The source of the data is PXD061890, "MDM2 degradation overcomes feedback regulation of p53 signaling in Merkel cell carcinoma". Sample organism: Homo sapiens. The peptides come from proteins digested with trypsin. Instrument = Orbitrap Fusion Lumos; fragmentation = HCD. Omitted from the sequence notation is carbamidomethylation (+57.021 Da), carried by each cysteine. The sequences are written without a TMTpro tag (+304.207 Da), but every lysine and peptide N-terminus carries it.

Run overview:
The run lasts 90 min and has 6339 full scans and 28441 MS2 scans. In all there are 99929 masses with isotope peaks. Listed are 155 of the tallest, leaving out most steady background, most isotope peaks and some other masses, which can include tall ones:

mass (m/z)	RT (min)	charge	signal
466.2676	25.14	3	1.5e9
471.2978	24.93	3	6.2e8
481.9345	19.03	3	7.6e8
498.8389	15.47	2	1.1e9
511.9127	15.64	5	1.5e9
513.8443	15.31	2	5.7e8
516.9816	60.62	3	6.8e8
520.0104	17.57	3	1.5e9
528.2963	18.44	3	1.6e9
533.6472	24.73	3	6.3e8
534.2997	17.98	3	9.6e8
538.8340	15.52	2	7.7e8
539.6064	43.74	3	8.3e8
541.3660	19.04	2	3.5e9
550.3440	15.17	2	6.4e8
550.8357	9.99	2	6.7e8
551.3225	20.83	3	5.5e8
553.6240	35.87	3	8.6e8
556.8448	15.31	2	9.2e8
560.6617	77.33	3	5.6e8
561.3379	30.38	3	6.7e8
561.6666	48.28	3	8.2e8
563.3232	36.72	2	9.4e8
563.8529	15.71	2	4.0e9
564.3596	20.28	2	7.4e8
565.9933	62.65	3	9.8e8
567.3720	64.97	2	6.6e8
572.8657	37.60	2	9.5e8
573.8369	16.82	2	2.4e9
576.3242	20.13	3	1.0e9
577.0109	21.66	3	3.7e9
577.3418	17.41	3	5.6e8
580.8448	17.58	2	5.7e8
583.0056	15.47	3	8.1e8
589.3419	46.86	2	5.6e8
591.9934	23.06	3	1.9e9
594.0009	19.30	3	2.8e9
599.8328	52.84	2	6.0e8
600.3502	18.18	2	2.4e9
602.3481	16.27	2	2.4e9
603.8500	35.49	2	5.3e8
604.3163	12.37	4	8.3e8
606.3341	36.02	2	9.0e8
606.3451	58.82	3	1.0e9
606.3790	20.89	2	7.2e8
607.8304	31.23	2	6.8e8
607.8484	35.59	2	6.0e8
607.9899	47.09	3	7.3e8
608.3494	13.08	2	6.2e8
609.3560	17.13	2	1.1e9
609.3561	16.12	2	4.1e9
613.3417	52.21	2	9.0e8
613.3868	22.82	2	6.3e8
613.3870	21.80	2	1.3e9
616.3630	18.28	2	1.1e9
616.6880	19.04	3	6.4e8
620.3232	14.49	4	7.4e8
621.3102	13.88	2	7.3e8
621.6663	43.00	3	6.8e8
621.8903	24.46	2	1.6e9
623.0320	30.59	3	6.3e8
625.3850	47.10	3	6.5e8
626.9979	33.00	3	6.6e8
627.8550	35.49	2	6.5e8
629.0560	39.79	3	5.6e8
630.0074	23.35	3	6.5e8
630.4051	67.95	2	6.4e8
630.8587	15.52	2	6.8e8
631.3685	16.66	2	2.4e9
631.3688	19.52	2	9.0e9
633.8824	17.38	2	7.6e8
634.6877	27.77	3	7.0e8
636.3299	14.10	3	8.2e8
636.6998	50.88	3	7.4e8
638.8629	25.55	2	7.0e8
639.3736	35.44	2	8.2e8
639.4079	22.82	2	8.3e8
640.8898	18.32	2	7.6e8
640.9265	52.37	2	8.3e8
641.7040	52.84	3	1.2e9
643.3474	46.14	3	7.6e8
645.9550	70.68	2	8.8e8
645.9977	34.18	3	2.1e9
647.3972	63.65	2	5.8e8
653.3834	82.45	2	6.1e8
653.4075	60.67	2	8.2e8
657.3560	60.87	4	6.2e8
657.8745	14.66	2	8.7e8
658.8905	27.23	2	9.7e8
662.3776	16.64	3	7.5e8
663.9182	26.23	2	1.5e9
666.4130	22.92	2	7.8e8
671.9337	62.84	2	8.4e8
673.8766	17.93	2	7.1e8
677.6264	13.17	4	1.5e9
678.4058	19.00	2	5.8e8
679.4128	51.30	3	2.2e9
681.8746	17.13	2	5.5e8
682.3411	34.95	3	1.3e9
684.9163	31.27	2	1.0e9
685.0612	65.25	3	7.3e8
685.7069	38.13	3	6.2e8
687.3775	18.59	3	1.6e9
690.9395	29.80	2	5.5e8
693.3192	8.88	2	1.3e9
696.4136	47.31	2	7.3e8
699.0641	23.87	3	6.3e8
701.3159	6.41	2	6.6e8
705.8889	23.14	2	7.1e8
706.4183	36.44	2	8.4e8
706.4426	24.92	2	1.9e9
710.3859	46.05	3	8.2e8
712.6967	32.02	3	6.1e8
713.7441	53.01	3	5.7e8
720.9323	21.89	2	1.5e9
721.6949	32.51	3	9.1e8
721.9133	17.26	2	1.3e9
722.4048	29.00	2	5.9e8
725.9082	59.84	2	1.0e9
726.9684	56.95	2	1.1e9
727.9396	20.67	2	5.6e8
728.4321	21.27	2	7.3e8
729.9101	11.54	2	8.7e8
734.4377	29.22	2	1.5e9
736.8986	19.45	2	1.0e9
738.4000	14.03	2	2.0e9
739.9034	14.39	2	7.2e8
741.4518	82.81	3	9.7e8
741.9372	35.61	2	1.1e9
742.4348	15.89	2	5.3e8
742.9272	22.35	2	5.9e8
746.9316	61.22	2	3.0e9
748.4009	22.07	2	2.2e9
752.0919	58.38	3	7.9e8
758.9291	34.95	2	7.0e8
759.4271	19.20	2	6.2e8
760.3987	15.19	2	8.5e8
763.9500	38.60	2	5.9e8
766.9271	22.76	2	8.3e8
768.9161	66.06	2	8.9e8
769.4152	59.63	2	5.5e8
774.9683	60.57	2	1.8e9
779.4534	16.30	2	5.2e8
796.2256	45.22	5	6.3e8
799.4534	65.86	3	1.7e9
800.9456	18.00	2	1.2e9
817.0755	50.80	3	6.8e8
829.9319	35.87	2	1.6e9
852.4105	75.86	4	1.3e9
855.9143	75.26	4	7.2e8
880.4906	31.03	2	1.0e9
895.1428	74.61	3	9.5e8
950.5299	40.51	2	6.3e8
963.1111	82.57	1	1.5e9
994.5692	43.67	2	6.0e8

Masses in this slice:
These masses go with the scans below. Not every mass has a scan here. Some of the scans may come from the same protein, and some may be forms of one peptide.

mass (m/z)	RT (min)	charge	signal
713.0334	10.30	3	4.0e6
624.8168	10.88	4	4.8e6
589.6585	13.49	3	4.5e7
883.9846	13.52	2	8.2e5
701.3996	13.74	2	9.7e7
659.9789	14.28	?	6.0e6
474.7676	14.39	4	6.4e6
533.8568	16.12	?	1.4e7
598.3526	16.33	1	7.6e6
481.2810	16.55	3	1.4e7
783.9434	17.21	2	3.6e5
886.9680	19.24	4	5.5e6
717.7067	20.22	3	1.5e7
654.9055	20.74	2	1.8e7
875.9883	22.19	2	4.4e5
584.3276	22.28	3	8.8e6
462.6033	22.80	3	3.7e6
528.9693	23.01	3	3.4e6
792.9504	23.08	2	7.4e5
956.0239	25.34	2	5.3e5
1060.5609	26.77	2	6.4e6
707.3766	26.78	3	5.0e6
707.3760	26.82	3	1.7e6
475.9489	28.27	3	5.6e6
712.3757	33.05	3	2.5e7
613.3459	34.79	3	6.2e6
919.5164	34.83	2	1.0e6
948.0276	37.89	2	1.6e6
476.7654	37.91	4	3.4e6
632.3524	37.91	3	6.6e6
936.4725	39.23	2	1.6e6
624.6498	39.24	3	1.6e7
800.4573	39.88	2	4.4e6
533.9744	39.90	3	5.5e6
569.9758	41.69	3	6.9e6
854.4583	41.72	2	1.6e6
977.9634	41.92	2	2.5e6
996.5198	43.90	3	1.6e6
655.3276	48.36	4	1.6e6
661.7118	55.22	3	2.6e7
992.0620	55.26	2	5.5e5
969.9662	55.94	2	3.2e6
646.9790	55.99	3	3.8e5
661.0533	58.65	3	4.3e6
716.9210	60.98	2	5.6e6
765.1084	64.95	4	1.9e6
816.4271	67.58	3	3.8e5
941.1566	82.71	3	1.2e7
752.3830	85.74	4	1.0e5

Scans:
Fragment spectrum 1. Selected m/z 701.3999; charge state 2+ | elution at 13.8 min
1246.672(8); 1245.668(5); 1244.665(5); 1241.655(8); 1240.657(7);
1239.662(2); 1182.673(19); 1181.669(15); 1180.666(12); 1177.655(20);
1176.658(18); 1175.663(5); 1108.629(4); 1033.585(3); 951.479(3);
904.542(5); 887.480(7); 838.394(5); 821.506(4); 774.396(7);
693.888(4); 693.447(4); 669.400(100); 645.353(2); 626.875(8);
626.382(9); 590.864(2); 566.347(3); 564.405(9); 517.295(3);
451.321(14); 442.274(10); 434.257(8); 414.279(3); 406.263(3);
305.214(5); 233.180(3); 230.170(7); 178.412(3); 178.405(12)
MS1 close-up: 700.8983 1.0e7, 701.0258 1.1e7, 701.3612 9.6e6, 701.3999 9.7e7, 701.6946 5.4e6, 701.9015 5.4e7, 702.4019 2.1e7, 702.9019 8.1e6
Match: AGEM(ox)ELK
Certainty: uncertain, 45%
Not ruled out: M(ox)AEGELK - outside chance, 5%; something else - uncertain, 50%
What each peak is (best match): cleaved tag (305.214); y1+ (451.321); y2+ (564.405); b4-CH4SO+ (645.353); parent-CH4SO++ (669.400); y3+ (693.447); b5-CH4SO+ (774.396); b5+ (838.394); b6-CH4SO+ (887.480); b6+ (951.479)

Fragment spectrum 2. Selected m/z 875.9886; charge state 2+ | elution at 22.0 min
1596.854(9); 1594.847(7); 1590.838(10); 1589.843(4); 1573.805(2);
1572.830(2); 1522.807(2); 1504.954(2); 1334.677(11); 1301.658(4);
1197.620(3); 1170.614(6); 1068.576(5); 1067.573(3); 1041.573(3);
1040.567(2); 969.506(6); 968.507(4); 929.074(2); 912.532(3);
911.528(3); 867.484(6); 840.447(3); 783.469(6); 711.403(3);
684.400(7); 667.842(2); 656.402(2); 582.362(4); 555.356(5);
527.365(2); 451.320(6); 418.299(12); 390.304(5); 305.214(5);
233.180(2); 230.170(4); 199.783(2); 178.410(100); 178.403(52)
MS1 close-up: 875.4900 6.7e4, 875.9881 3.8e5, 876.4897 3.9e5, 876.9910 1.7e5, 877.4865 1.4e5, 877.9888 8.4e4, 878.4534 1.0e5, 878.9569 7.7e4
Match: IHEVQEEMK
Certainty: secure, 99%
What each peak is: cleaved tag (305.214); a1+ (390.304); b1+ (418.299); y1+ (451.320); a2+ (527.365); b2+ (555.356); y2+ (582.362); a3+ (656.402); b3+ (684.400); y3+ (711.403); b4+ (783.469); y4+ (840.447); b5+ (911.528); b5+ 13C (912.532); y5+ (968.507); b6+ (1040.567); y6+ (1067.573)

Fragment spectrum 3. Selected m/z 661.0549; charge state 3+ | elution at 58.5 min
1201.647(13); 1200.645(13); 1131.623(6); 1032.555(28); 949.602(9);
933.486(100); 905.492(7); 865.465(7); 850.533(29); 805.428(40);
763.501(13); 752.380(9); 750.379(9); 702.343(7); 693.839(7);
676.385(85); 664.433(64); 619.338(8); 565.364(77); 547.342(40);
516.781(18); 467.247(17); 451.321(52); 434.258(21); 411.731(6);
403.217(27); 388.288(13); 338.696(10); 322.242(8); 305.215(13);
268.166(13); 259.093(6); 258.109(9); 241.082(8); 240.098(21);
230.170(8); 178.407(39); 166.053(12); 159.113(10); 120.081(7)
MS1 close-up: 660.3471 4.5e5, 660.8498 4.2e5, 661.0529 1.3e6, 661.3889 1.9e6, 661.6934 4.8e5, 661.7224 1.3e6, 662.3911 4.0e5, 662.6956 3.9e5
Match: ELEEQVVSVVNK
Certainty: secure, 99%
What each peak is: internal-EQ-H2O (240.098); internal-EE-H2O (241.082); internal-EQ (258.109); internal-EE (259.093); cleaved tag (305.215); b1+ (434.258); y1+ (451.321); b2+ (547.342); y2+ (565.364); y3+ (664.433); b3+ (676.385); y4+ (763.501); b4+ (805.428); y5+ (850.533); a5+ (905.492); b5+ (933.486); y6+ (949.602); b6+ (1032.555); b7+ (1131.623); b8-H2O+ (1200.645); b8-H2O+ 13C (1201.647)

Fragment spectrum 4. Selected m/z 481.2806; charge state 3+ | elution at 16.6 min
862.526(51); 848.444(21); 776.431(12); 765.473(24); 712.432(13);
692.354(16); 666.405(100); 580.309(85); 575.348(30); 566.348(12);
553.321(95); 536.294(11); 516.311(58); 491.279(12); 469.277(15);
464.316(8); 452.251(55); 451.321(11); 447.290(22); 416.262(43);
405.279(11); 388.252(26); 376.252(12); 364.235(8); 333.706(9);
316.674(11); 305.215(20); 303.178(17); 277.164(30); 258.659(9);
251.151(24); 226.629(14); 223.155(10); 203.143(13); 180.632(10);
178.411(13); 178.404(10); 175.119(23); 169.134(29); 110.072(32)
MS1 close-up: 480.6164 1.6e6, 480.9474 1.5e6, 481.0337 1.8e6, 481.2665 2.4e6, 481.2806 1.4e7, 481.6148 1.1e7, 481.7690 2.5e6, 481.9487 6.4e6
Match: M(ox)QPVIHLQR
Certainty: secure, 99%
What each peak is: imm H (110.072); y1+ (175.119); internal-IH-CO (223.155); internal-IH (251.151); y4++ (277.164); y2+ (303.178); cleaved tag (305.215); y5++ (333.706); internal-IHL (364.235); y3+ (416.262); b1+ (452.251); b2-CH4SO+ (516.311); y4-NH3+ (536.294); y4+ (553.321); b2+ (580.309); y5+ (666.405); b4-CH4SO+ (712.432); y6+ (765.473); b4+ (776.431); y7+ (862.526)

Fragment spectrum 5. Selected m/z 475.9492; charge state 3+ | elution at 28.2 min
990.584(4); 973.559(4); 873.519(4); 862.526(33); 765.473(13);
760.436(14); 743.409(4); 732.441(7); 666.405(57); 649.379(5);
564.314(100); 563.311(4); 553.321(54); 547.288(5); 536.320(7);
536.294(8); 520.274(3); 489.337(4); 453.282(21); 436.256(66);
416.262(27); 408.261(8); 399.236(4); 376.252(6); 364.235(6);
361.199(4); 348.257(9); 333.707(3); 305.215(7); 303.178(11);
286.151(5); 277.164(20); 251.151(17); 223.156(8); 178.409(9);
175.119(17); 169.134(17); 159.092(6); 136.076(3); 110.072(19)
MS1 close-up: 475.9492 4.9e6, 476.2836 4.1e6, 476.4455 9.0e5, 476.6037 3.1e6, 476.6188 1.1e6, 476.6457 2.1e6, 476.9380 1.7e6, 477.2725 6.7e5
Relative to scan 4, the neutral mass is about 15.99 Da lighter. Shared peaks include scan 4's y2+, y3+, y4+, y4++, y5+, y5++, y6+ and y7+. Moved by the same mass: that scan's b1+ to 436.256, b2+ to 564.314, b4+ to 760.436.
Match: MQPVIHLQR
Certainty: secure, 99%
What each peak is: imm H (110.072); y1+ (175.119); internal-IH-CO (223.156); internal-IH (251.151); y4++ (277.164); y2-NH3+ (286.151); y2+ (303.178); cleaved tag (305.215); y5++ (333.707); internal-IHL (364.235); y3-NH3+ (399.236); a1+ (408.261); y3+ (416.262); b1+ (436.256); y4-NH3+ (536.294); a2+ (536.320); b2-NH3+ (547.288); y4+ (553.321); b2+ (564.314); y5-NH3+ (649.379); y5+ (666.405); a4+ (732.441); b4-NH3+ (743.409); b4+ (760.436); y6+ (765.473); y7+ (862.526); b5+ (873.519); y8-NH3+ (973.559); y8+ (990.584)

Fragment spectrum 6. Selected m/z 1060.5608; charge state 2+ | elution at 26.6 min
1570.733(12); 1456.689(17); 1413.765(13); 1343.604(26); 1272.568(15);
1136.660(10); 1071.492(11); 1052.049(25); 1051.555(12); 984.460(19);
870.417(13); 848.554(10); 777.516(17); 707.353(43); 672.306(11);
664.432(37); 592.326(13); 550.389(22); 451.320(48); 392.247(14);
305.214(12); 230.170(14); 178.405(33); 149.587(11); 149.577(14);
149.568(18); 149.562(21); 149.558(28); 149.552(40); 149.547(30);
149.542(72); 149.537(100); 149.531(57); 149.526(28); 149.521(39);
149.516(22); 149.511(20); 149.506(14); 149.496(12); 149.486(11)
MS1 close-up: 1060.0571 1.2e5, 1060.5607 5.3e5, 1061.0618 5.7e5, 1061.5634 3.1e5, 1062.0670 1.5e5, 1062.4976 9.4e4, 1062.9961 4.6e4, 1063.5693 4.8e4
Match: SAEDYNSSNALNVK
Certainty: secure, 99%
What each peak is: cleaved tag (305.214); b1+ (392.247); y1+ (451.320); y2+ (550.389); b3+ (592.326); y3+ (664.432); b4+ (707.353); y4+ (777.516); y5+ (848.554); b5+ (870.417); b6+ (984.460); parent-H2O++ (1051.555); parent-NH3++ (1052.049); b7+ (1071.492); y8+ (1136.660); b9+ (1272.568); b10+ (1343.604); y10+ (1413.765); b11+ (1456.689); b12+ (1570.733)

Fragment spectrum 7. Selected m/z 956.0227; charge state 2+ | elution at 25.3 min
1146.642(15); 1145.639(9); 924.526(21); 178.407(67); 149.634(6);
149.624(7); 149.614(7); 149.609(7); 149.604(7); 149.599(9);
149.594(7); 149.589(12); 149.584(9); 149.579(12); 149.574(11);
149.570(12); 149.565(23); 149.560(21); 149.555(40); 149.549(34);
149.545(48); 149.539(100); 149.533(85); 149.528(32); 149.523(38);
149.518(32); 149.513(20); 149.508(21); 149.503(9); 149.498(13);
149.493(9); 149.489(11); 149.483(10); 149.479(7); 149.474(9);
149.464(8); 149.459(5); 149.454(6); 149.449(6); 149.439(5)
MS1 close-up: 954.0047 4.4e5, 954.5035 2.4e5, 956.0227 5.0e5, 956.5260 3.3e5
Match: AAAM(ox)TPPEEELK
Certainty: uncertain, 60%
Not ruled out: something else - uncertain, 40%
What each peak is: y7+ (1145.639)

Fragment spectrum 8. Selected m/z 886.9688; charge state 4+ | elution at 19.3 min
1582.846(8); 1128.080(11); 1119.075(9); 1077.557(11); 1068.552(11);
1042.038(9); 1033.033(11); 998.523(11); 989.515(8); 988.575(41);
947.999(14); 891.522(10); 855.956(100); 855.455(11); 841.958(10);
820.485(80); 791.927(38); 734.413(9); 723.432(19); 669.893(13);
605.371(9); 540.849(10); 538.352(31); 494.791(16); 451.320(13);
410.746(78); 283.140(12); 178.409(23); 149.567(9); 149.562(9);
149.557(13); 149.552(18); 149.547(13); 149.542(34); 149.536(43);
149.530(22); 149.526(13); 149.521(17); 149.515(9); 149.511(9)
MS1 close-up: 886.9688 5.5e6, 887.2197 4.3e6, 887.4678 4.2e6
Match: TEIKEEEDQPSTSATQSSPAPGQSK
Certainty: secure, 99%
What each peak is: internal-PGQ (283.140); y5++ (410.746); y1+ (451.320); y7++ (494.791); y2+ (538.352); b4++ (540.849); b5++ (605.371); b6++ (669.893); y4+ (723.432); b7++ (734.413); b8++ (791.927); y5+ (820.485); b9++ (855.956); y6+ (891.522); b11++ (947.999); y7+ (988.575); b12-H2O++ (989.515); b12++ (998.523); b13-H2O++ (1033.033); b13++ (1042.038); b14-H2O++ (1068.552); b14++ (1077.557); b15-H2O++ (1119.075); b15++ (1128.080); b8+ (1582.846)

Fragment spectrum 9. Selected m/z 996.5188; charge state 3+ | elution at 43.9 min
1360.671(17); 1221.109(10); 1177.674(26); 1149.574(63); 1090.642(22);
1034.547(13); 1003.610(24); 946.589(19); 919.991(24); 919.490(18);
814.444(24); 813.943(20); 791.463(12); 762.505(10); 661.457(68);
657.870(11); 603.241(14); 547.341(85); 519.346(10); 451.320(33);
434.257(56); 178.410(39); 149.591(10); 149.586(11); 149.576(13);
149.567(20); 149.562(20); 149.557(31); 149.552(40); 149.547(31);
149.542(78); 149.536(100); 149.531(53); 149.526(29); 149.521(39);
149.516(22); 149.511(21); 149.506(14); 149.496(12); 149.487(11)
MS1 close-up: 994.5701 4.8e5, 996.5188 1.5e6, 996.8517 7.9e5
Match: EIPFNEDPNPNTHSSGPSTPLK via the M+1 peak
Certainty: secure, 99%
What each peak is: b1+ (434.257); y1+ (451.320); a2+ (519.346); b2+ (547.341); internal-PFNED (603.241); y10++ (657.870); y3+ (661.457); y4+ (762.505); b4+ (791.463); y13++ (813.943); y13++ 13C (814.444); y15++ (919.490); y15++ 13C (919.991); y6+ (946.589); y7+ (1003.610); b6+ (1034.547); y8+ (1090.642); b7+ (1149.574); y9+ (1177.674); b9+ (1360.671)

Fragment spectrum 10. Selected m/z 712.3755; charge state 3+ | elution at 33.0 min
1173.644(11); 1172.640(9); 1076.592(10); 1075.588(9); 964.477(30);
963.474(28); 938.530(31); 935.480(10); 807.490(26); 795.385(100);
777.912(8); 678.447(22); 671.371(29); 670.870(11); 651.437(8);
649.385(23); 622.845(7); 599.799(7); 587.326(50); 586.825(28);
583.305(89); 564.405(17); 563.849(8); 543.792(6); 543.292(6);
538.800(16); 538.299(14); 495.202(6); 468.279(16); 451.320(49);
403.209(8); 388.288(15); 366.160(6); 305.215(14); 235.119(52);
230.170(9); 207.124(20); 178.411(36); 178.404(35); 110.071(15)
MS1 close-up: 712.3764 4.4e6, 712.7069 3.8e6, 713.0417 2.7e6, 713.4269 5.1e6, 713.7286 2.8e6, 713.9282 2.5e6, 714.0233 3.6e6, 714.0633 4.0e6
Match: YDPDPAPHMENLK
Certainty: secure, 99%
What each peak is: imm H (110.071); internal-PH-CO (207.124); internal-PH (235.119); cleaved tag (305.215); internal-PHM (366.160); internal-PAPH (403.209); y1+ (451.320); b1+ (468.279); internal-PHME (495.202); y6++ (538.299); y6++ 13C (538.800); y2+ (564.405); b2+ (583.305); y7++ (586.825); y9++ (670.870); y3+ (678.447); b4+ (795.385); y4+ (807.490); a6+ (935.480); y5+ (938.530); b6+ (963.474); b6+ 13C (964.477); y6+ (1075.588); y6+ 13C (1076.592); y7+ (1172.640); y7+ 13C (1173.644)

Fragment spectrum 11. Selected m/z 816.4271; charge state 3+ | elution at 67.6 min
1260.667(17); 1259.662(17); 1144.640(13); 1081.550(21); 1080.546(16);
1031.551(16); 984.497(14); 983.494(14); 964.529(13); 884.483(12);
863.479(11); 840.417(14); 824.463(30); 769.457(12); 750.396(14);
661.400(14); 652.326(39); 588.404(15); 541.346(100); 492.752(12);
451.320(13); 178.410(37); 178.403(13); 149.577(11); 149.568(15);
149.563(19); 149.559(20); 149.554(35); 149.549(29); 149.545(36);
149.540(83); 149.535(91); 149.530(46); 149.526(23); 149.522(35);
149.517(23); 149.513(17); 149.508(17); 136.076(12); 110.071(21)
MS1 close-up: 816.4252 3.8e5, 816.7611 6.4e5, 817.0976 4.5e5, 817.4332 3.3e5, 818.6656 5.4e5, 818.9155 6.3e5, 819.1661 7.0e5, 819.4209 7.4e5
Match: QETSLTSHDLFDIDPVVAR
Certainty: secure, 99%
What each peak is: imm H (110.071); y5+ (541.346); b9++ (652.326); b4+ (750.396); y7+ (769.457); b5+ (863.479); y8+ (884.483); b6+ (964.529); y9+ (1031.551); y10+ (1144.640); y11+ (1259.662); y11+ 13C (1260.667)

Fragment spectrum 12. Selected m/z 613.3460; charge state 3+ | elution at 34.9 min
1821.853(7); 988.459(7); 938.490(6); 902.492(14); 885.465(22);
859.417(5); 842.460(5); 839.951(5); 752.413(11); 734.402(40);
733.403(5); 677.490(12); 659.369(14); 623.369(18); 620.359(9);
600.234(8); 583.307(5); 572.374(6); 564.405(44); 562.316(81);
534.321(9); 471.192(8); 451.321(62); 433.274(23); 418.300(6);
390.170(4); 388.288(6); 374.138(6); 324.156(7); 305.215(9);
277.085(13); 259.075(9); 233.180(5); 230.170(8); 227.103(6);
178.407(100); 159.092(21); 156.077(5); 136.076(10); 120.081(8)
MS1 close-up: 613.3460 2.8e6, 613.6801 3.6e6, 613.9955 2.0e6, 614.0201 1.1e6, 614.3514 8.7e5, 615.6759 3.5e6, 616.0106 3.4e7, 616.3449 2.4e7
Match: QEPPEM(ox)ELLK
Certainty: secure, 99%
What each peak is: internal-EP (227.103); internal-EM(ox)-H2O (259.075); internal-EM(ox) (277.085); cleaved tag (305.215); internal-EPP (324.156); internal-PEM(ox) (374.138); internal-M(ox)EL (390.170); b1+ (433.274); y1+ (451.321); internal-PPEM(ox) (471.192); a2+ (534.321); b2+ (562.316); y2+ (564.405); internal-PPEM(ox)E (600.234); b3+ (659.369); y3+ (677.490); b5+ (885.465)
Probably mixed in: LSDNPAWEGDK/3 at m/z 614.00, with b3+ (620.359); y3+ (623.369); b4+ (734.402); y4+ (752.413); b6+ (902.492); y5+ (938.490)

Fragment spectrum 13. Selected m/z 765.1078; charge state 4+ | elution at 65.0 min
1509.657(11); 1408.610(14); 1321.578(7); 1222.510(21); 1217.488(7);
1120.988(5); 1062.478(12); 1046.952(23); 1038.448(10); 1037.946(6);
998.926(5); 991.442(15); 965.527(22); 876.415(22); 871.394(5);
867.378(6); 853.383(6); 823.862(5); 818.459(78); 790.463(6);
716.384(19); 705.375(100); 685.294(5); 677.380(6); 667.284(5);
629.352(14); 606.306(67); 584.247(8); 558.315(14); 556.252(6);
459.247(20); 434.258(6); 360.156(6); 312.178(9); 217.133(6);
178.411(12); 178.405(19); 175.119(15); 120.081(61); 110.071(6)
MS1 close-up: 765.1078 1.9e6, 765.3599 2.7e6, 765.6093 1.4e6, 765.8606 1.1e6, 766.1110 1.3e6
Match: EGDVLFPFDSHTSVCADCSAVFHR
Certainty: secure, 99%
What each peak is: imm H (110.071); imm F (120.081); y1+ (175.119); y2+ (312.178); internal-PFD (360.156); b1+ (434.258); y3+ (459.247); y4+ (558.315); internal-PFDSH (584.247); b3+ (606.306); y5+ (629.352); a4+ (677.380); internal-PFDSHT (685.294); b4+ (705.375); y6+ (716.384); a5+ (790.463); b5+ (818.459); y14++ (823.862); y15++ (867.378); y7+ (876.415); b6+ (965.527); y8+ (991.442); y18-H2O++ (1037.946); y18-NH3++ (1038.448); y18++ (1046.952); y9+ (1062.478); y10+ (1222.510); y11+ (1321.578); y12+ (1408.610); y13+ (1509.657)

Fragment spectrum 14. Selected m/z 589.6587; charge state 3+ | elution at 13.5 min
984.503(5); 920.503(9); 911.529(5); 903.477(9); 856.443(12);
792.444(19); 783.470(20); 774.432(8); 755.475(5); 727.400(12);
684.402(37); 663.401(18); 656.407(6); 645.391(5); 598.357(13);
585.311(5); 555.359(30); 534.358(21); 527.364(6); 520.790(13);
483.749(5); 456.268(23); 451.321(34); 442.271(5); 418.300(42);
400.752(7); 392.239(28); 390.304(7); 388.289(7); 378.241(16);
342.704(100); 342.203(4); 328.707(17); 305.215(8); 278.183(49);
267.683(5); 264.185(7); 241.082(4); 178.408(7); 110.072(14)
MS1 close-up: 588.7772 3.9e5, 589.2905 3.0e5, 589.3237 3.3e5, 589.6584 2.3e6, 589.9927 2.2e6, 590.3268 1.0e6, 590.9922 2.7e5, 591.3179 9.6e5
Against scan 2, the neutral mass is about 15.99 Da heavier. Recurring here: scan 2's b1+, b2+, b3+, b4+, b5+ and y1+. Moved by the same mass: that scan's y2+ to 598.357, y3+ to 727.400, y4+ to 856.443, y5+ to 984.503.
Match: IHEVQEEM(ox)K
Certainty: secure, 99%
What each peak is: imm H (110.072); b2++ (278.183); cleaved tag (305.215); b3++ (342.704); a1+ (390.304); b4++ (392.239); b1+ (418.300); y1+ (451.321); b5++ (456.268); y5-H2O++ (483.749); b6++ (520.790); a2+ (527.364); y2-CH4SO+ (534.358); b2+ (555.359); b7++ (585.311); y2+ (598.357); a3+ (656.407); y3-CH4SO+ (663.401); b3+ (684.402); y3+ (727.400); a4+ (755.475); b4+ (783.470); y4-CH4SO+ (792.444); y4+ (856.443); b5+ (911.529); y5-CH4SO+ (920.503); y5+ (984.503)

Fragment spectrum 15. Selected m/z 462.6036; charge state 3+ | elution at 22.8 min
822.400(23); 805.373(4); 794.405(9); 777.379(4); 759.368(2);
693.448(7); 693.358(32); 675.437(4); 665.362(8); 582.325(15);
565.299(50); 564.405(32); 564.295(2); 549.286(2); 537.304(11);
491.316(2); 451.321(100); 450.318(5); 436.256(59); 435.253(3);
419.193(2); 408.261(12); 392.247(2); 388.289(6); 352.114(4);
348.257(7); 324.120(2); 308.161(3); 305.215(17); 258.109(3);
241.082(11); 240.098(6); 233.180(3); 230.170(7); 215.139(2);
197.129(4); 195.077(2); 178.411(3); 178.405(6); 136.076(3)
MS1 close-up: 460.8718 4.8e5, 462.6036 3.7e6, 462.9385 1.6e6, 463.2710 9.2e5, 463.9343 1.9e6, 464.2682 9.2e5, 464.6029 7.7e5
Match: MAEGELK
Certainty: uncertain, 50%
Not ruled out: AGEMELK - outside chance, 15%; something else - outside chance, 35%
What each peak is (best match): internal-AEG-H2O (240.098); internal-AEG (258.109); cleaved tag (305.215); a1+ (408.261); b1+ (436.256); y1+ (451.321); y2+ (564.405); a4+ (665.362); y3-H2O+ (675.437); b4+ (693.358); y3+ (693.448); a5+ (794.405); b5+ (822.400)

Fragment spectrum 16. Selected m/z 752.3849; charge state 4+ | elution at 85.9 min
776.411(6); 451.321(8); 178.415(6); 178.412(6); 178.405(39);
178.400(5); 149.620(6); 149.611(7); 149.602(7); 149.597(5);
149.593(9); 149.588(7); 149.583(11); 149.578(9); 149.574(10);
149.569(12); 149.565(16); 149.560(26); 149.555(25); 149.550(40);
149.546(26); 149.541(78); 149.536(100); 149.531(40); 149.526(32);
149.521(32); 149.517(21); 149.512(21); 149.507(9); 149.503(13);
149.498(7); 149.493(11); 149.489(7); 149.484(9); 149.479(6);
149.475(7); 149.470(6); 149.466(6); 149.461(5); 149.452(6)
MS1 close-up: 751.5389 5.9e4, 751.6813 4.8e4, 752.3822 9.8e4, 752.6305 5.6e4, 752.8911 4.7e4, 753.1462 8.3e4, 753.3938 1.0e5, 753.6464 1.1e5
Match: none found

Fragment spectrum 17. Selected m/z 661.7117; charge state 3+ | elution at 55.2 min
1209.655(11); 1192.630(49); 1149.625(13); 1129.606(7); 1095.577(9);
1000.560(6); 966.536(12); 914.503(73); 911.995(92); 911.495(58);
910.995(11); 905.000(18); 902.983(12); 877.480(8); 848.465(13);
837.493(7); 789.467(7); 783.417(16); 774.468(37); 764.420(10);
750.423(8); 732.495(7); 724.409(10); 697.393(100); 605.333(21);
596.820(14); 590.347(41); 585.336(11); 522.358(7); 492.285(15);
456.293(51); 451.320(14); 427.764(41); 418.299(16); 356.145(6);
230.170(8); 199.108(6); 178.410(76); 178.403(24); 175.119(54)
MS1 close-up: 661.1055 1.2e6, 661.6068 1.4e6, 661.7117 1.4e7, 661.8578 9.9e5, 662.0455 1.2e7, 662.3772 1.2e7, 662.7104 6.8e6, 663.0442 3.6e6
Match: LGDALPEEIREPALR
Certainty: secure, 99%
What each peak is: y1+ (175.119); internal-PEE (356.145); b1+ (418.299); y7++ (427.764); y4+ (456.293); y8++ (492.285); y5+ (585.336); b3+ (590.347); y10-NH3++ (596.820); y10++ (605.333); y12++ (697.393); y6-NH3+ (724.409); b11++ (764.420); b5+ (774.468); y14++ (783.417); y7-NH3+ (837.493); b13++ (848.465); b14++ (905.000); y8-NH3+ (966.536); b7+ (1000.560); y9-NH3+ (1095.577); b8+ (1129.606); y10-NH3+ (1192.630); y10+ (1209.655)

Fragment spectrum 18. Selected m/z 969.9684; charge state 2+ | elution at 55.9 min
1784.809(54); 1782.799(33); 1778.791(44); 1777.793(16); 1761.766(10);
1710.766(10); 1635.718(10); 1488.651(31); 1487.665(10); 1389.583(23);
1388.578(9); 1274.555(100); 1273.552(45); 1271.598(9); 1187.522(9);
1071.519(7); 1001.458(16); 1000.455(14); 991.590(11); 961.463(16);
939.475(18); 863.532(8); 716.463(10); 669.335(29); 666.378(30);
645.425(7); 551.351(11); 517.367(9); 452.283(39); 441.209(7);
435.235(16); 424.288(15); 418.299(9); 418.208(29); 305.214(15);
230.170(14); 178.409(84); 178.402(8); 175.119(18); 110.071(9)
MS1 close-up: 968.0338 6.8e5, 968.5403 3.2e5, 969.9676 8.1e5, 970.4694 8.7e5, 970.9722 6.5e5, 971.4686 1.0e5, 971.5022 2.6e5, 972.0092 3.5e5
Match: FVDSGEMAESFPYR
Certainty: secure, 99%
What each peak is: y1+ (175.119); cleaved tag (305.214); y3-NH3+ (418.208); a1+ (424.288); y3+ (435.235); b1+ (452.283); b2+ (551.351); b3+ (666.378); y5+ (669.335); b6+ (939.475); y8+ (1000.455); y8+ 13C (1001.458); y11+ (1273.552); y12+ (1388.578)

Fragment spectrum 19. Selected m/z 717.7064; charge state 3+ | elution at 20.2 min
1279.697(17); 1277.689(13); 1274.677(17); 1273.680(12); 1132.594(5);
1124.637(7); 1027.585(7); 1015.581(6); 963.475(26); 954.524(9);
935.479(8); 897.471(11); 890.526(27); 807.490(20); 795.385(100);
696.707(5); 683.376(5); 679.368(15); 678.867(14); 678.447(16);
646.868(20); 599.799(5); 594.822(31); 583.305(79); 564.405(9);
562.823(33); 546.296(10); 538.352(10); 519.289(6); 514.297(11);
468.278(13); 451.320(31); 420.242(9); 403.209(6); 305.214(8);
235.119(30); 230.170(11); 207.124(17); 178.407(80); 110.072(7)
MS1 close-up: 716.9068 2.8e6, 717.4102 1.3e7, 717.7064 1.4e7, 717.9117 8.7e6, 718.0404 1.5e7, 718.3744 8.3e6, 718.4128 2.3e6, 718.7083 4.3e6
Compared with scan 10, this peptide measures about 15.99 Da heavier. Shared peaks include that scan's b1+, b2+, b4+, b6+, y1+, y2+, y3+ and y4+. Shifted by that mass, divided by the ion's charge: that scan's y5+ to 954.524, y6++ to 546.296, y7++ to 594.822, y9++ to 678.867.
Match: YDPDPAPHM(ox)ENLK
Certainty: secure, 99%
What each peak is: imm H (110.072); internal-PH-CO (207.124); internal-PH (235.119); cleaved tag (305.214); internal-PAPH (403.209); y1+ (451.320); b1+ (468.278); y6-CH4SO++ (514.297); y6++ (546.296); y7-CH4SO++ (562.823); y2+ (564.405); b2+ (583.305); y7++ (594.822); y9-CH4SO++ (646.868); y3+ (678.447); y9++ (678.867); y9++ 13C (679.368); b4+ (795.385); y4+ (807.490); y5-CH4SO+ (890.526); a6+ (935.479); y5+ (954.524); b6+ (963.475); y6-CH4SO+ (1027.585); y7-CH4SO+ (1124.637)

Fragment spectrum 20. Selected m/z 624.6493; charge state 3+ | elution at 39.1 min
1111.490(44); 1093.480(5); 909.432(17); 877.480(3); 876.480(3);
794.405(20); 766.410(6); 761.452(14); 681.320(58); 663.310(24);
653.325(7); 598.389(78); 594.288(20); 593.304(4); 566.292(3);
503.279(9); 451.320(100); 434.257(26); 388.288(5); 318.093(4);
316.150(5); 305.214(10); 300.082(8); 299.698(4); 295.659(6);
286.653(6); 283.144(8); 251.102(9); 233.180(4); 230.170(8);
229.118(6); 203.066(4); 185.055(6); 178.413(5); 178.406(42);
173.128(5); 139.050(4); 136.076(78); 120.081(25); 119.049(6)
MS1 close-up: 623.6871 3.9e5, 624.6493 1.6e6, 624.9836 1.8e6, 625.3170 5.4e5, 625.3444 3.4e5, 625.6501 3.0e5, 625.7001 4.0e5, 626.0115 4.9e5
Match: ECSLDSDYFK
Certainty: secure, 99%
What each peak is: imm F (120.081); imm Y (136.076); internal-DS-H2O (185.055); internal-DS (203.066); internal-LD (229.118); y2++ (299.698); internal-DSD-H2O (300.082); cleaved tag (305.214); internal-SLD (316.150); internal-DSD (318.093); b1+ (434.257); y1+ (451.320); a2+ (566.292); b2+ (594.288); y2+ (598.389); a3+ (653.325); b3-H2O+ (663.310); b3+ (681.320); y3+ (761.452); a4+ (766.410); b4+ (794.405); y4+ (876.480); y4+ 13C (877.480); b5+ (909.432); b7-H2O+ (1093.480); b7+ (1111.490)

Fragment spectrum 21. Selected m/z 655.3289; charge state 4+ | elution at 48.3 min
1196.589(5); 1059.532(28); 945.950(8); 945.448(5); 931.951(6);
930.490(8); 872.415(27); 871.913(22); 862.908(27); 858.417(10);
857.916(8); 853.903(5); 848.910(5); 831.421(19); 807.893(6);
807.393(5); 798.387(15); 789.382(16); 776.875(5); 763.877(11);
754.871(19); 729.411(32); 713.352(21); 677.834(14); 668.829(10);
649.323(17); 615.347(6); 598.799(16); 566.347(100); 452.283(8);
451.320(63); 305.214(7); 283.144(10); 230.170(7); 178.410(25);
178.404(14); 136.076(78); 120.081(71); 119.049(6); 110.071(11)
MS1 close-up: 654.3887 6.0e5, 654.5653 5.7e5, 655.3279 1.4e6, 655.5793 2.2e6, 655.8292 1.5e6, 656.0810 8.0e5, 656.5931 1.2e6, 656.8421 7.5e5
Match: FYTDVEHTGATSEFYDK
Certainty: secure, 99%
What each peak is: imm H (110.071); imm F (120.081); imm Y (136.076); cleaved tag (305.214); y1+ (451.320); b1+ (452.283); y2+ (566.347); b7++ (598.799); b2+ (615.347); b8++ (649.323); b9-H2O++ (668.829); b9++ (677.834); b10++ (713.352); y3+ (729.411); b11-H2O++ (754.871); b11++ (763.877); b12-H2O++ (798.387); b12++ (807.393); b12++ 13C (807.893); b4+ (831.421); b13-H2O++ (862.908); b13++ (871.913); b13++ 13C (872.415); b5+ (930.490); b14++ (945.448); b14++ 13C (945.950); b6+ (1059.532); b7+ (1196.589)

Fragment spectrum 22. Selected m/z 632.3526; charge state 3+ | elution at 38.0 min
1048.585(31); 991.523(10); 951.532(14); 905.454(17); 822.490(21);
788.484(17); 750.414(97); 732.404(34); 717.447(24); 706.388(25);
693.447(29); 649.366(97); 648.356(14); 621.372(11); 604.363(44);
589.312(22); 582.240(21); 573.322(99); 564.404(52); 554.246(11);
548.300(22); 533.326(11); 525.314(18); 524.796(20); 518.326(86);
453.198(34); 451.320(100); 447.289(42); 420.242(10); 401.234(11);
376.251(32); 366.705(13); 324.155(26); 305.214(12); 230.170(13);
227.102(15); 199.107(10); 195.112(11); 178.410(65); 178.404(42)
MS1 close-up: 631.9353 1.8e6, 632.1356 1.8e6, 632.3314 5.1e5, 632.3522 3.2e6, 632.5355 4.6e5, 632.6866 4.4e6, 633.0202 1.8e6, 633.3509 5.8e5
Match: AAAMTPPEEELK
Certainty: secure, 99%
What each peak is: internal-PP (195.112); internal-TP (199.107); internal-PE (227.102); cleaved tag (305.214); internal-PPE (324.155); b1+ (376.251); b2+ (447.289); y1+ (451.320); internal-PPEE (453.198); b3+ (518.326); y6++ (524.796); y2+ (564.404); y7++ (573.322); internal-PPEEE (582.240); a4+ (621.372); b4+ (649.366); y3+ (693.447); b5-H2O+ (732.404); b5+ (750.414); y4+ (822.490); y5+ (951.532); y6+ (1048.585)

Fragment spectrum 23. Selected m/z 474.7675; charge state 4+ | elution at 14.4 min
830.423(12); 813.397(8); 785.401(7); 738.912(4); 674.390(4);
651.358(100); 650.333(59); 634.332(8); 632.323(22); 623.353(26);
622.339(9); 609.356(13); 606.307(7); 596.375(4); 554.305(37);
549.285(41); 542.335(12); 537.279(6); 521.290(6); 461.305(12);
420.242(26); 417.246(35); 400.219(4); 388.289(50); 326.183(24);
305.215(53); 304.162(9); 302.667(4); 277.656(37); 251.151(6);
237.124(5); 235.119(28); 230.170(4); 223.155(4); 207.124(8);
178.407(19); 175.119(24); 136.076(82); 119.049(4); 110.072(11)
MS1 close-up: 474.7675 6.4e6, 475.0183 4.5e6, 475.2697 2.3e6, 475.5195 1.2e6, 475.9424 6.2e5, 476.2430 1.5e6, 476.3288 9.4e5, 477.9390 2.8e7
Match: DETYKPHLER
Certainty: secure, 99%
What each peak is: imm H (110.072); imm Y (136.076); y1+ (175.119); internal-PH-CO (207.124); internal-HL-CO (223.155); internal-PH (235.119); internal-HL (251.151); y4++ (277.656); y2+ (304.162); cleaved tag (305.215); y5++ (326.183); y3-NH3+ (400.219); y3+ (417.246); b1+ (420.242); a2+ (521.290); y4-NH3+ (537.279); y6++ (542.335); b2+ (549.285); y4+ (554.305); internal-YK (596.375); a3+ (622.339); b5++ (623.353); b3-H2O+ (632.323); y5-NH3+ (634.332); b3+ (650.333); y5+ (651.358); y8++ (674.390); y9++ (738.912); a4+ (785.401); b4+ (813.397)

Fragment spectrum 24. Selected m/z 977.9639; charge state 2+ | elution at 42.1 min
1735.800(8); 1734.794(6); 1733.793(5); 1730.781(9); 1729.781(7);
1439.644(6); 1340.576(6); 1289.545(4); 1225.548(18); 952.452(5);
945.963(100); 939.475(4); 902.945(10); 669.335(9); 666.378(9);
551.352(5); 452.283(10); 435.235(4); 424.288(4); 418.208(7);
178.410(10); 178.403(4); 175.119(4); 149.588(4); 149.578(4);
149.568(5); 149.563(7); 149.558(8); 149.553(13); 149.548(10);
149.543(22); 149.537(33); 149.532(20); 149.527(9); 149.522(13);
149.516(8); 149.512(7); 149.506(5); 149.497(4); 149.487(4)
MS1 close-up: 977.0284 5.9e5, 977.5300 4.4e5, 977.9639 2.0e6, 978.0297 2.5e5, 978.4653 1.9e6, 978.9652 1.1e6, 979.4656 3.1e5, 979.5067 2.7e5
Match: FVDSGEMSESFPYR
Certainty: uncertain, 60%
Not ruled out: FVDSGEM(ox)AESFPYR - outside chance, 30%
What each peak is (best match): y1+ (175.119); y3-NH3+ (418.208); a1+ (424.288); y3+ (435.235); b1+ (452.283); b2+ (551.352); b3+ (666.378); y5+ (669.335); b6+ (939.475); y11+ (1289.545)

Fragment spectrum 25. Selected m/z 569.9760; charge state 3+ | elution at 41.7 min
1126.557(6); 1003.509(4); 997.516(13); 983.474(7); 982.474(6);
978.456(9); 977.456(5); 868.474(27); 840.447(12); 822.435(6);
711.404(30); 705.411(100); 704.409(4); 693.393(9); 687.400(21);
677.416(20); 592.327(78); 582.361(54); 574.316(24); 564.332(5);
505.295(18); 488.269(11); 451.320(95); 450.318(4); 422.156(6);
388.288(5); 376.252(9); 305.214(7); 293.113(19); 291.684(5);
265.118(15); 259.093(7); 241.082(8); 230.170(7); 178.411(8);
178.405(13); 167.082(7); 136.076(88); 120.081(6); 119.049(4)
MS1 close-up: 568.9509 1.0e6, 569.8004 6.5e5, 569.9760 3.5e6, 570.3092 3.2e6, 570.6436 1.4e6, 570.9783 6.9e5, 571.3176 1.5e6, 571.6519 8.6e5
Match: AESIYEEMK
Certainty: secure, 99%
What each peak is: imm Y (136.076); internal-EE-H2O (241.082); internal-EE (259.093); internal-YE-CO (265.118); y2++ (291.684); internal-YE (293.113); cleaved tag (305.214); b1+ (376.252); internal-YEE (422.156); y1+ (451.320); b2+ (505.295); a3+ (564.332); b3-H2O+ (574.316); y2+ (582.361); b3+ (592.327); a4+ (677.416); b4-H2O+ (687.400); y3-H2O+ (693.393); b4+ (705.411); y3+ (711.404); y4-H2O+ (822.435); y4+ (840.447); b5+ (868.474); b6+ (997.516); y5+ (1003.509); b7+ (1126.557)

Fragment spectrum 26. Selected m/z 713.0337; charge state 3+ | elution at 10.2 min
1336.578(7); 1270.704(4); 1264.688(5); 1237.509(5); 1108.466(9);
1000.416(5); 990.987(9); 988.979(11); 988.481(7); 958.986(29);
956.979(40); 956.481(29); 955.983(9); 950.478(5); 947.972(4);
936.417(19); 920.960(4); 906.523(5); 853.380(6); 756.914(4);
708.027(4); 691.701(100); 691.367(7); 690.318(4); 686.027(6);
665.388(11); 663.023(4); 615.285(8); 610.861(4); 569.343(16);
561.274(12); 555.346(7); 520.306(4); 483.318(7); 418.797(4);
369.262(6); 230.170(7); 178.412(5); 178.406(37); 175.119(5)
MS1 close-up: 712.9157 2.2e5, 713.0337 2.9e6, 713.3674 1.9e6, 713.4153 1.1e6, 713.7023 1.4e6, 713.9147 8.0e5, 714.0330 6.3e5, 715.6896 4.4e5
Match: KVEGDM(ox)YESANNR
Certainty: probable, 90%
What each peak is: y1+ (175.119); b1++ (369.262); b2++ (418.797); b3++ (483.318); y5+ (561.274); b5++ (569.343); y6+ (690.318); parent-CH4SO+++ (691.701); y7+ (853.380); y8-CH4SO+ (936.417); y8+ (1000.416); y10-CH4SO+ (1108.466); y11-CH4SO+ (1237.509); y12-CH4SO+ (1336.578)

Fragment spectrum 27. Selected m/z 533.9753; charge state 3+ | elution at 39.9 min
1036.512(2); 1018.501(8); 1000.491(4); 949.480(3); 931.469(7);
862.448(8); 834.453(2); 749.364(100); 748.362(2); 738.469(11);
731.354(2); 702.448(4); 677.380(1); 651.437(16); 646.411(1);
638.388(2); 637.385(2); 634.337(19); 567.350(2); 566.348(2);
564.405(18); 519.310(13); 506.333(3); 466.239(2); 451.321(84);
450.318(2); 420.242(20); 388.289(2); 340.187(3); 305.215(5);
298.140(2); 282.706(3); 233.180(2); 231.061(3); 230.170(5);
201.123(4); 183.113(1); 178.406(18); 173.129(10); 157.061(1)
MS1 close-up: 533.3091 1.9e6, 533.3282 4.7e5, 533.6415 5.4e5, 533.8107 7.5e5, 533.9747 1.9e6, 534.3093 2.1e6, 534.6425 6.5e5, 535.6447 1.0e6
Match: DVDDLSSIK
Certainty: secure, 99%
What each peak is: internal-LS-CO (173.129); internal-LS-H2O (183.113); internal-LS (201.123); internal-DD (231.061); y2++ (282.706); cleaved tag (305.215); b1+ (420.242); y1+ (451.321); b2+ (519.310); y2+ (564.405); b3+ (634.337); y3+ (651.437); b4-H2O+ (731.354); y4+ (738.469); b4+ (749.364); a5+ (834.453); b5+ (862.448); b6-H2O+ (931.469); b6+ (949.480); b7-H2O+ (1018.501); b7+ (1036.512)

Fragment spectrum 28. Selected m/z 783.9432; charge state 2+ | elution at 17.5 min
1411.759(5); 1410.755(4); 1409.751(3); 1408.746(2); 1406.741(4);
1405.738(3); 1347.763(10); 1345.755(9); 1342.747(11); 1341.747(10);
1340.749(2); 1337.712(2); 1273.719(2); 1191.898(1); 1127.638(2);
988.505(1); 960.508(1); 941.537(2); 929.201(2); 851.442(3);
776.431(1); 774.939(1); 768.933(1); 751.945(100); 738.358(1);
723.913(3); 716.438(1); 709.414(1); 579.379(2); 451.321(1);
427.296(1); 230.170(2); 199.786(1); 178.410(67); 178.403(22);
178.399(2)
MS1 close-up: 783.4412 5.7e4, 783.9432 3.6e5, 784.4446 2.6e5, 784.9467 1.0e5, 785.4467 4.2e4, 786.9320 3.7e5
Match: CCLLHQK
Certainty: probable, 90%
What each peak is: y1+ (451.321); y2+ (579.379); y3+ (716.438); b3+ (738.358); parent-H2O++ (774.939); b4+ (851.442); a5+ (960.508); b5+ (988.505)

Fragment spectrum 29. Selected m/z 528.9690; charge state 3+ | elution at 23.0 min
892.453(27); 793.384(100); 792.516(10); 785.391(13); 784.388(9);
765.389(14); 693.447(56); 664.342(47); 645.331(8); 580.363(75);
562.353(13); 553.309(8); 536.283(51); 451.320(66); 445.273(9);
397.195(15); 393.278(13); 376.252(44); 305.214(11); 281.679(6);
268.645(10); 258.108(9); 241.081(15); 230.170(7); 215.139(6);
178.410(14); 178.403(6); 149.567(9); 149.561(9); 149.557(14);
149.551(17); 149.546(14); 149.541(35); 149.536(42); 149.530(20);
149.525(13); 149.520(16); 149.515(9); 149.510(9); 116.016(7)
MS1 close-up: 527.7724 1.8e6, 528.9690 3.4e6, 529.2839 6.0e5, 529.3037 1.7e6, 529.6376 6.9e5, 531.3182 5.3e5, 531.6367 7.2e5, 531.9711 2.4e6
Match: ACQEVLEK
Certainty: secure, 99%
What each peak is: internal-QE (258.108); y2-H2O++ (281.679); cleaved tag (305.214); b1+ (376.252); y1+ (451.320); b2+ (536.283); y2-H2O+ (562.353); y2+ (580.363); b3+ (664.342); y3+ (693.447); a4+ (765.389); y4+ (792.516); b4+ (793.384); b5+ (892.453)

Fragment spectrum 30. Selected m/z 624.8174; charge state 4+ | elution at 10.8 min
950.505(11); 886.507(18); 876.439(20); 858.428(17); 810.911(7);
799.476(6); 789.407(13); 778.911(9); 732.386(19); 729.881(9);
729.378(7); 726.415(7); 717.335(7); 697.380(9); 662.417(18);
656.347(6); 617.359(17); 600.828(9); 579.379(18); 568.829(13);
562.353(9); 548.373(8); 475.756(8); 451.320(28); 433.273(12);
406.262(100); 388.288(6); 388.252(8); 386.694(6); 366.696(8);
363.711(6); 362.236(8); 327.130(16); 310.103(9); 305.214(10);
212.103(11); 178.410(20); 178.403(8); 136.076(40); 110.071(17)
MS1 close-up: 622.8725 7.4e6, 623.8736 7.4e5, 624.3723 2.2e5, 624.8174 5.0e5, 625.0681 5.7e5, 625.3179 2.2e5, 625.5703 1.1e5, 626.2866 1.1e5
Match: TPNDGSYEQHISHM(ox)QK
Certainty: secure, 99%
What each peak is: imm H (110.071); imm Y (136.076); internal-PN (212.103); cleaved tag (305.214); internal-PND (327.130); y3++ (363.711); b1+ (406.262); y1+ (451.320); y5++ (475.756); y2-NH3+ (562.353); y7-CH4SO++ (568.829); y2+ (579.379); y7++ (600.828); b3+ (617.359); y8-NH3++ (656.347); y3-CH4SO+ (662.417); y9-CH4SO++ (697.380); b10++ (717.335); y3+ (726.415); y9++ (729.378); y9++ 13C (729.881); b4+ (732.386); y10-CH4SO++ (778.911); b5+ (789.407); y4-CH4SO+ (799.476); y10++ (810.911); b6-H2O+ (858.428); b6+ (876.439); y5-CH4SO+ (886.507); y5+ (950.505)

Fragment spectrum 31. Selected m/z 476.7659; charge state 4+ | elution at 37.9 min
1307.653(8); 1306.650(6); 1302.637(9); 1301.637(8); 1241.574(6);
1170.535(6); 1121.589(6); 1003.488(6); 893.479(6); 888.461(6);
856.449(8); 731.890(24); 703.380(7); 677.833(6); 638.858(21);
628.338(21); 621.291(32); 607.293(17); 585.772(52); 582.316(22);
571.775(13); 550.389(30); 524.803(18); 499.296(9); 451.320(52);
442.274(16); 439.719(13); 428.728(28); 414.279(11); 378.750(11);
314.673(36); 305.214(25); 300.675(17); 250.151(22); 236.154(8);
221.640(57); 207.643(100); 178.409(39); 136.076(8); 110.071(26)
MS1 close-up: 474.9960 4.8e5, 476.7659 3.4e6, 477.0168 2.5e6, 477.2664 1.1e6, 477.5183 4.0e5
Match: HGEIDYEAIVK + a sodium ion in place of a proton (+21.982 Da) (site open)
Certainty: probable, 90%
What each peak is: imm H (110.071); imm Y (136.076); b1++ (221.640); b2++ (250.151); cleaved tag (305.214); b3++ (314.673); a1+ (414.279); b5++ (428.728); b1+ (442.274); y1+ (451.320); b2+ (499.296); y6++ (524.803); y2+ (550.389); y7++ (582.316); b7++ (585.772); b8++ (621.291); b3+ (628.338); y8++ (638.858); b9++ (677.833); y9++ (703.380); y10++ (731.890); b5+ (856.449); b7+ (1170.535); b8+ (1241.574)

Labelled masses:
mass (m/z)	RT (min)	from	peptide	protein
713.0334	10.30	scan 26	KVEGDM(ox)YESANNR	EP300
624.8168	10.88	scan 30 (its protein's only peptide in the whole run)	TPNDGSYEQHISHM(ox)QK	C2CD5 (rests on one peptide)
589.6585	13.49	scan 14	IHEVQEEM(ox)K	UBE4B
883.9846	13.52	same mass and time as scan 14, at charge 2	IHEVQEEM(ox)K	UBE4B
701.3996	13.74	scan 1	AGEM(ox)ELK (only a guess)	-
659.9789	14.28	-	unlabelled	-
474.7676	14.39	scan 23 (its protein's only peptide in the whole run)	DETYKPHLER	ZFP91 (rests on one peptide)
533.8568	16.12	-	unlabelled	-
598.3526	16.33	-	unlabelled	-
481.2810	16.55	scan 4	M(ox)QPVIHLQR	NSL1
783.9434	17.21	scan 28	CCLLHQK	RAB3GAP1
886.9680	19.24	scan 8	TEIKEEEDQPSTSATQSSPAPGQSK	EP300
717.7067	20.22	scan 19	YDPDPAPHM(ox)ENLK	NSL1
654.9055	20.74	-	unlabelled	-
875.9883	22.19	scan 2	IHEVQEEMK	UBE4B
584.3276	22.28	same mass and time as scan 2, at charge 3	IHEVQEEMK	UBE4B
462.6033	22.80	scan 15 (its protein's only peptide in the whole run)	MAEGELK (uncertain)	ANAPC5, if the peptide is right (rests on one peptide)
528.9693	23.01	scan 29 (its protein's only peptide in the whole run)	ACQEVLEK	PI4KB (rests on one peptide)
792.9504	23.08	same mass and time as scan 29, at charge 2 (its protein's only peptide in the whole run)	ACQEVLEK	PI4KB (rests on one peptide)
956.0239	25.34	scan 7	AAAM(ox)TPPEEELK (uncertain)	RAB3GAP1, if the peptide is right
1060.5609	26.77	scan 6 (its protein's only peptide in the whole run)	SAEDYNSSNALNVK	PAK1 (rests on one peptide)
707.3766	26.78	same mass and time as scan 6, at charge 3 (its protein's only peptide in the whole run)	SAEDYNSSNALNVK	PAK1 (rests on one peptide)
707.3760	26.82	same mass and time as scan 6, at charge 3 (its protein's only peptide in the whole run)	SAEDYNSSNALNVK	PAK1 (rests on one peptide)
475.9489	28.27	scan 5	MQPVIHLQR	NSL1
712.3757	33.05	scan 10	YDPDPAPHMENLK	NSL1
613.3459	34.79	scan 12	QEPPEM(ox)ELLK	TRAPPC8
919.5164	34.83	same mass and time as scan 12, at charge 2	QEPPEM(ox)ELLK	TRAPPC8
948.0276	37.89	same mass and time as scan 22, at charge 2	AAAMTPPEEELK	RAB3GAP1
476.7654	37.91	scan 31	HGEIDYEAIVK and a sodium ion in place of a proton (+21.982 Da), position not fixed by the fragments	PSMC6
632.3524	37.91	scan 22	AAAMTPPEEELK	RAB3GAP1
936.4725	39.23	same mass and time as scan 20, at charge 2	ECSLDSDYFK	UBE4B
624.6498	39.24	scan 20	ECSLDSDYFK	UBE4B
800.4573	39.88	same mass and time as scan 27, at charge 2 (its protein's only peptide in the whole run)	DVDDLSSIK	ZFYVE26 (rests on one peptide)
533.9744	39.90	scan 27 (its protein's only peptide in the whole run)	DVDDLSSIK	ZFYVE26 (rests on one peptide)
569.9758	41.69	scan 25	AESIYEEMK	TRAPPC8
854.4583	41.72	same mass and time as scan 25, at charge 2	AESIYEEMK	TRAPPC8
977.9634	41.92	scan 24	FVDSGEMSESFPYR (uncertain)	CREBBP, if the peptide is right
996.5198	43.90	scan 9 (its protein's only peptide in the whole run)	EIPFNEDPNPNTHSSGPSTPLK via the M+1 peak	C2CD5 (rests on one peptide)
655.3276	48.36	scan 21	FYTDVEHTGATSEFYDK	UBE4B
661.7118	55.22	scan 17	LGDALPEEIREPALR	NSL1
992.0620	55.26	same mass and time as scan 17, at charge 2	LGDALPEEIREPALR	NSL1
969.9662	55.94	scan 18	FVDSGEMAESFPYR	EP300
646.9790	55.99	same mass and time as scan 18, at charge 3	FVDSGEMAESFPYR	EP300
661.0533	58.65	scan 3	ELEEQVVSVVNK	TRAPPC8
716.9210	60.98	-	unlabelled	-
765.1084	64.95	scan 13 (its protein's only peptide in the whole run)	EGDVLFPFDSHTSVCADCSAVFHR	DEF8 (rests on one peptide)
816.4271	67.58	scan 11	QETSLTSHDLFDIDPVVAR	TRIP12 (or a close relative)
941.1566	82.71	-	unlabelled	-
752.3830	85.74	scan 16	unlabelled	-

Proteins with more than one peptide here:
- Scans 2, 14, 20 and 21: 3 peptides of Ubiquitin conjugation factor E4 B (UBE4B, O95155). These scans cover residues 533-542, 973-989 and 1048-1056 of its 1302 residues.
- Scans 3, 12 and 25: 3 peptides of Trafficking protein particle complex subunit 8 (TRAPPC8, Q9Y2L5). These scans cover residues 207-215, 712-723 and 1279-1288 of its 1435 residues.
- Scans 4, 5, 10, 17 and 19: 3 peptides of Kinetochore-associated protein NSL1 homolog (NSL1, Q96IY1). These scans cover residues 60-74, 162-174 and 207-215 of its 281 residues.
- Scans 8, 18 and 26: 3 peptides of Histone acetyltransferase p300 (EP300, Q09472). These scans cover residues 614-626, 1021-1045 and 1343-1356 of its 2414 residues.
- Scans 9 and 30: 2 peptides of C2 domain-containing protein 5 (C2CD5, Q86YS7). These scans cover residues 267-288 and 601-616 of its 1000 residues.
- Scans 22 and 28: 2 peptides of Rab3 GTPase-activating protein catalytic subunit (RAB3GAP1, Q15042). These scans cover residues 510-516 and 904-915 of its 981 residues. Scan 7 may belong here too.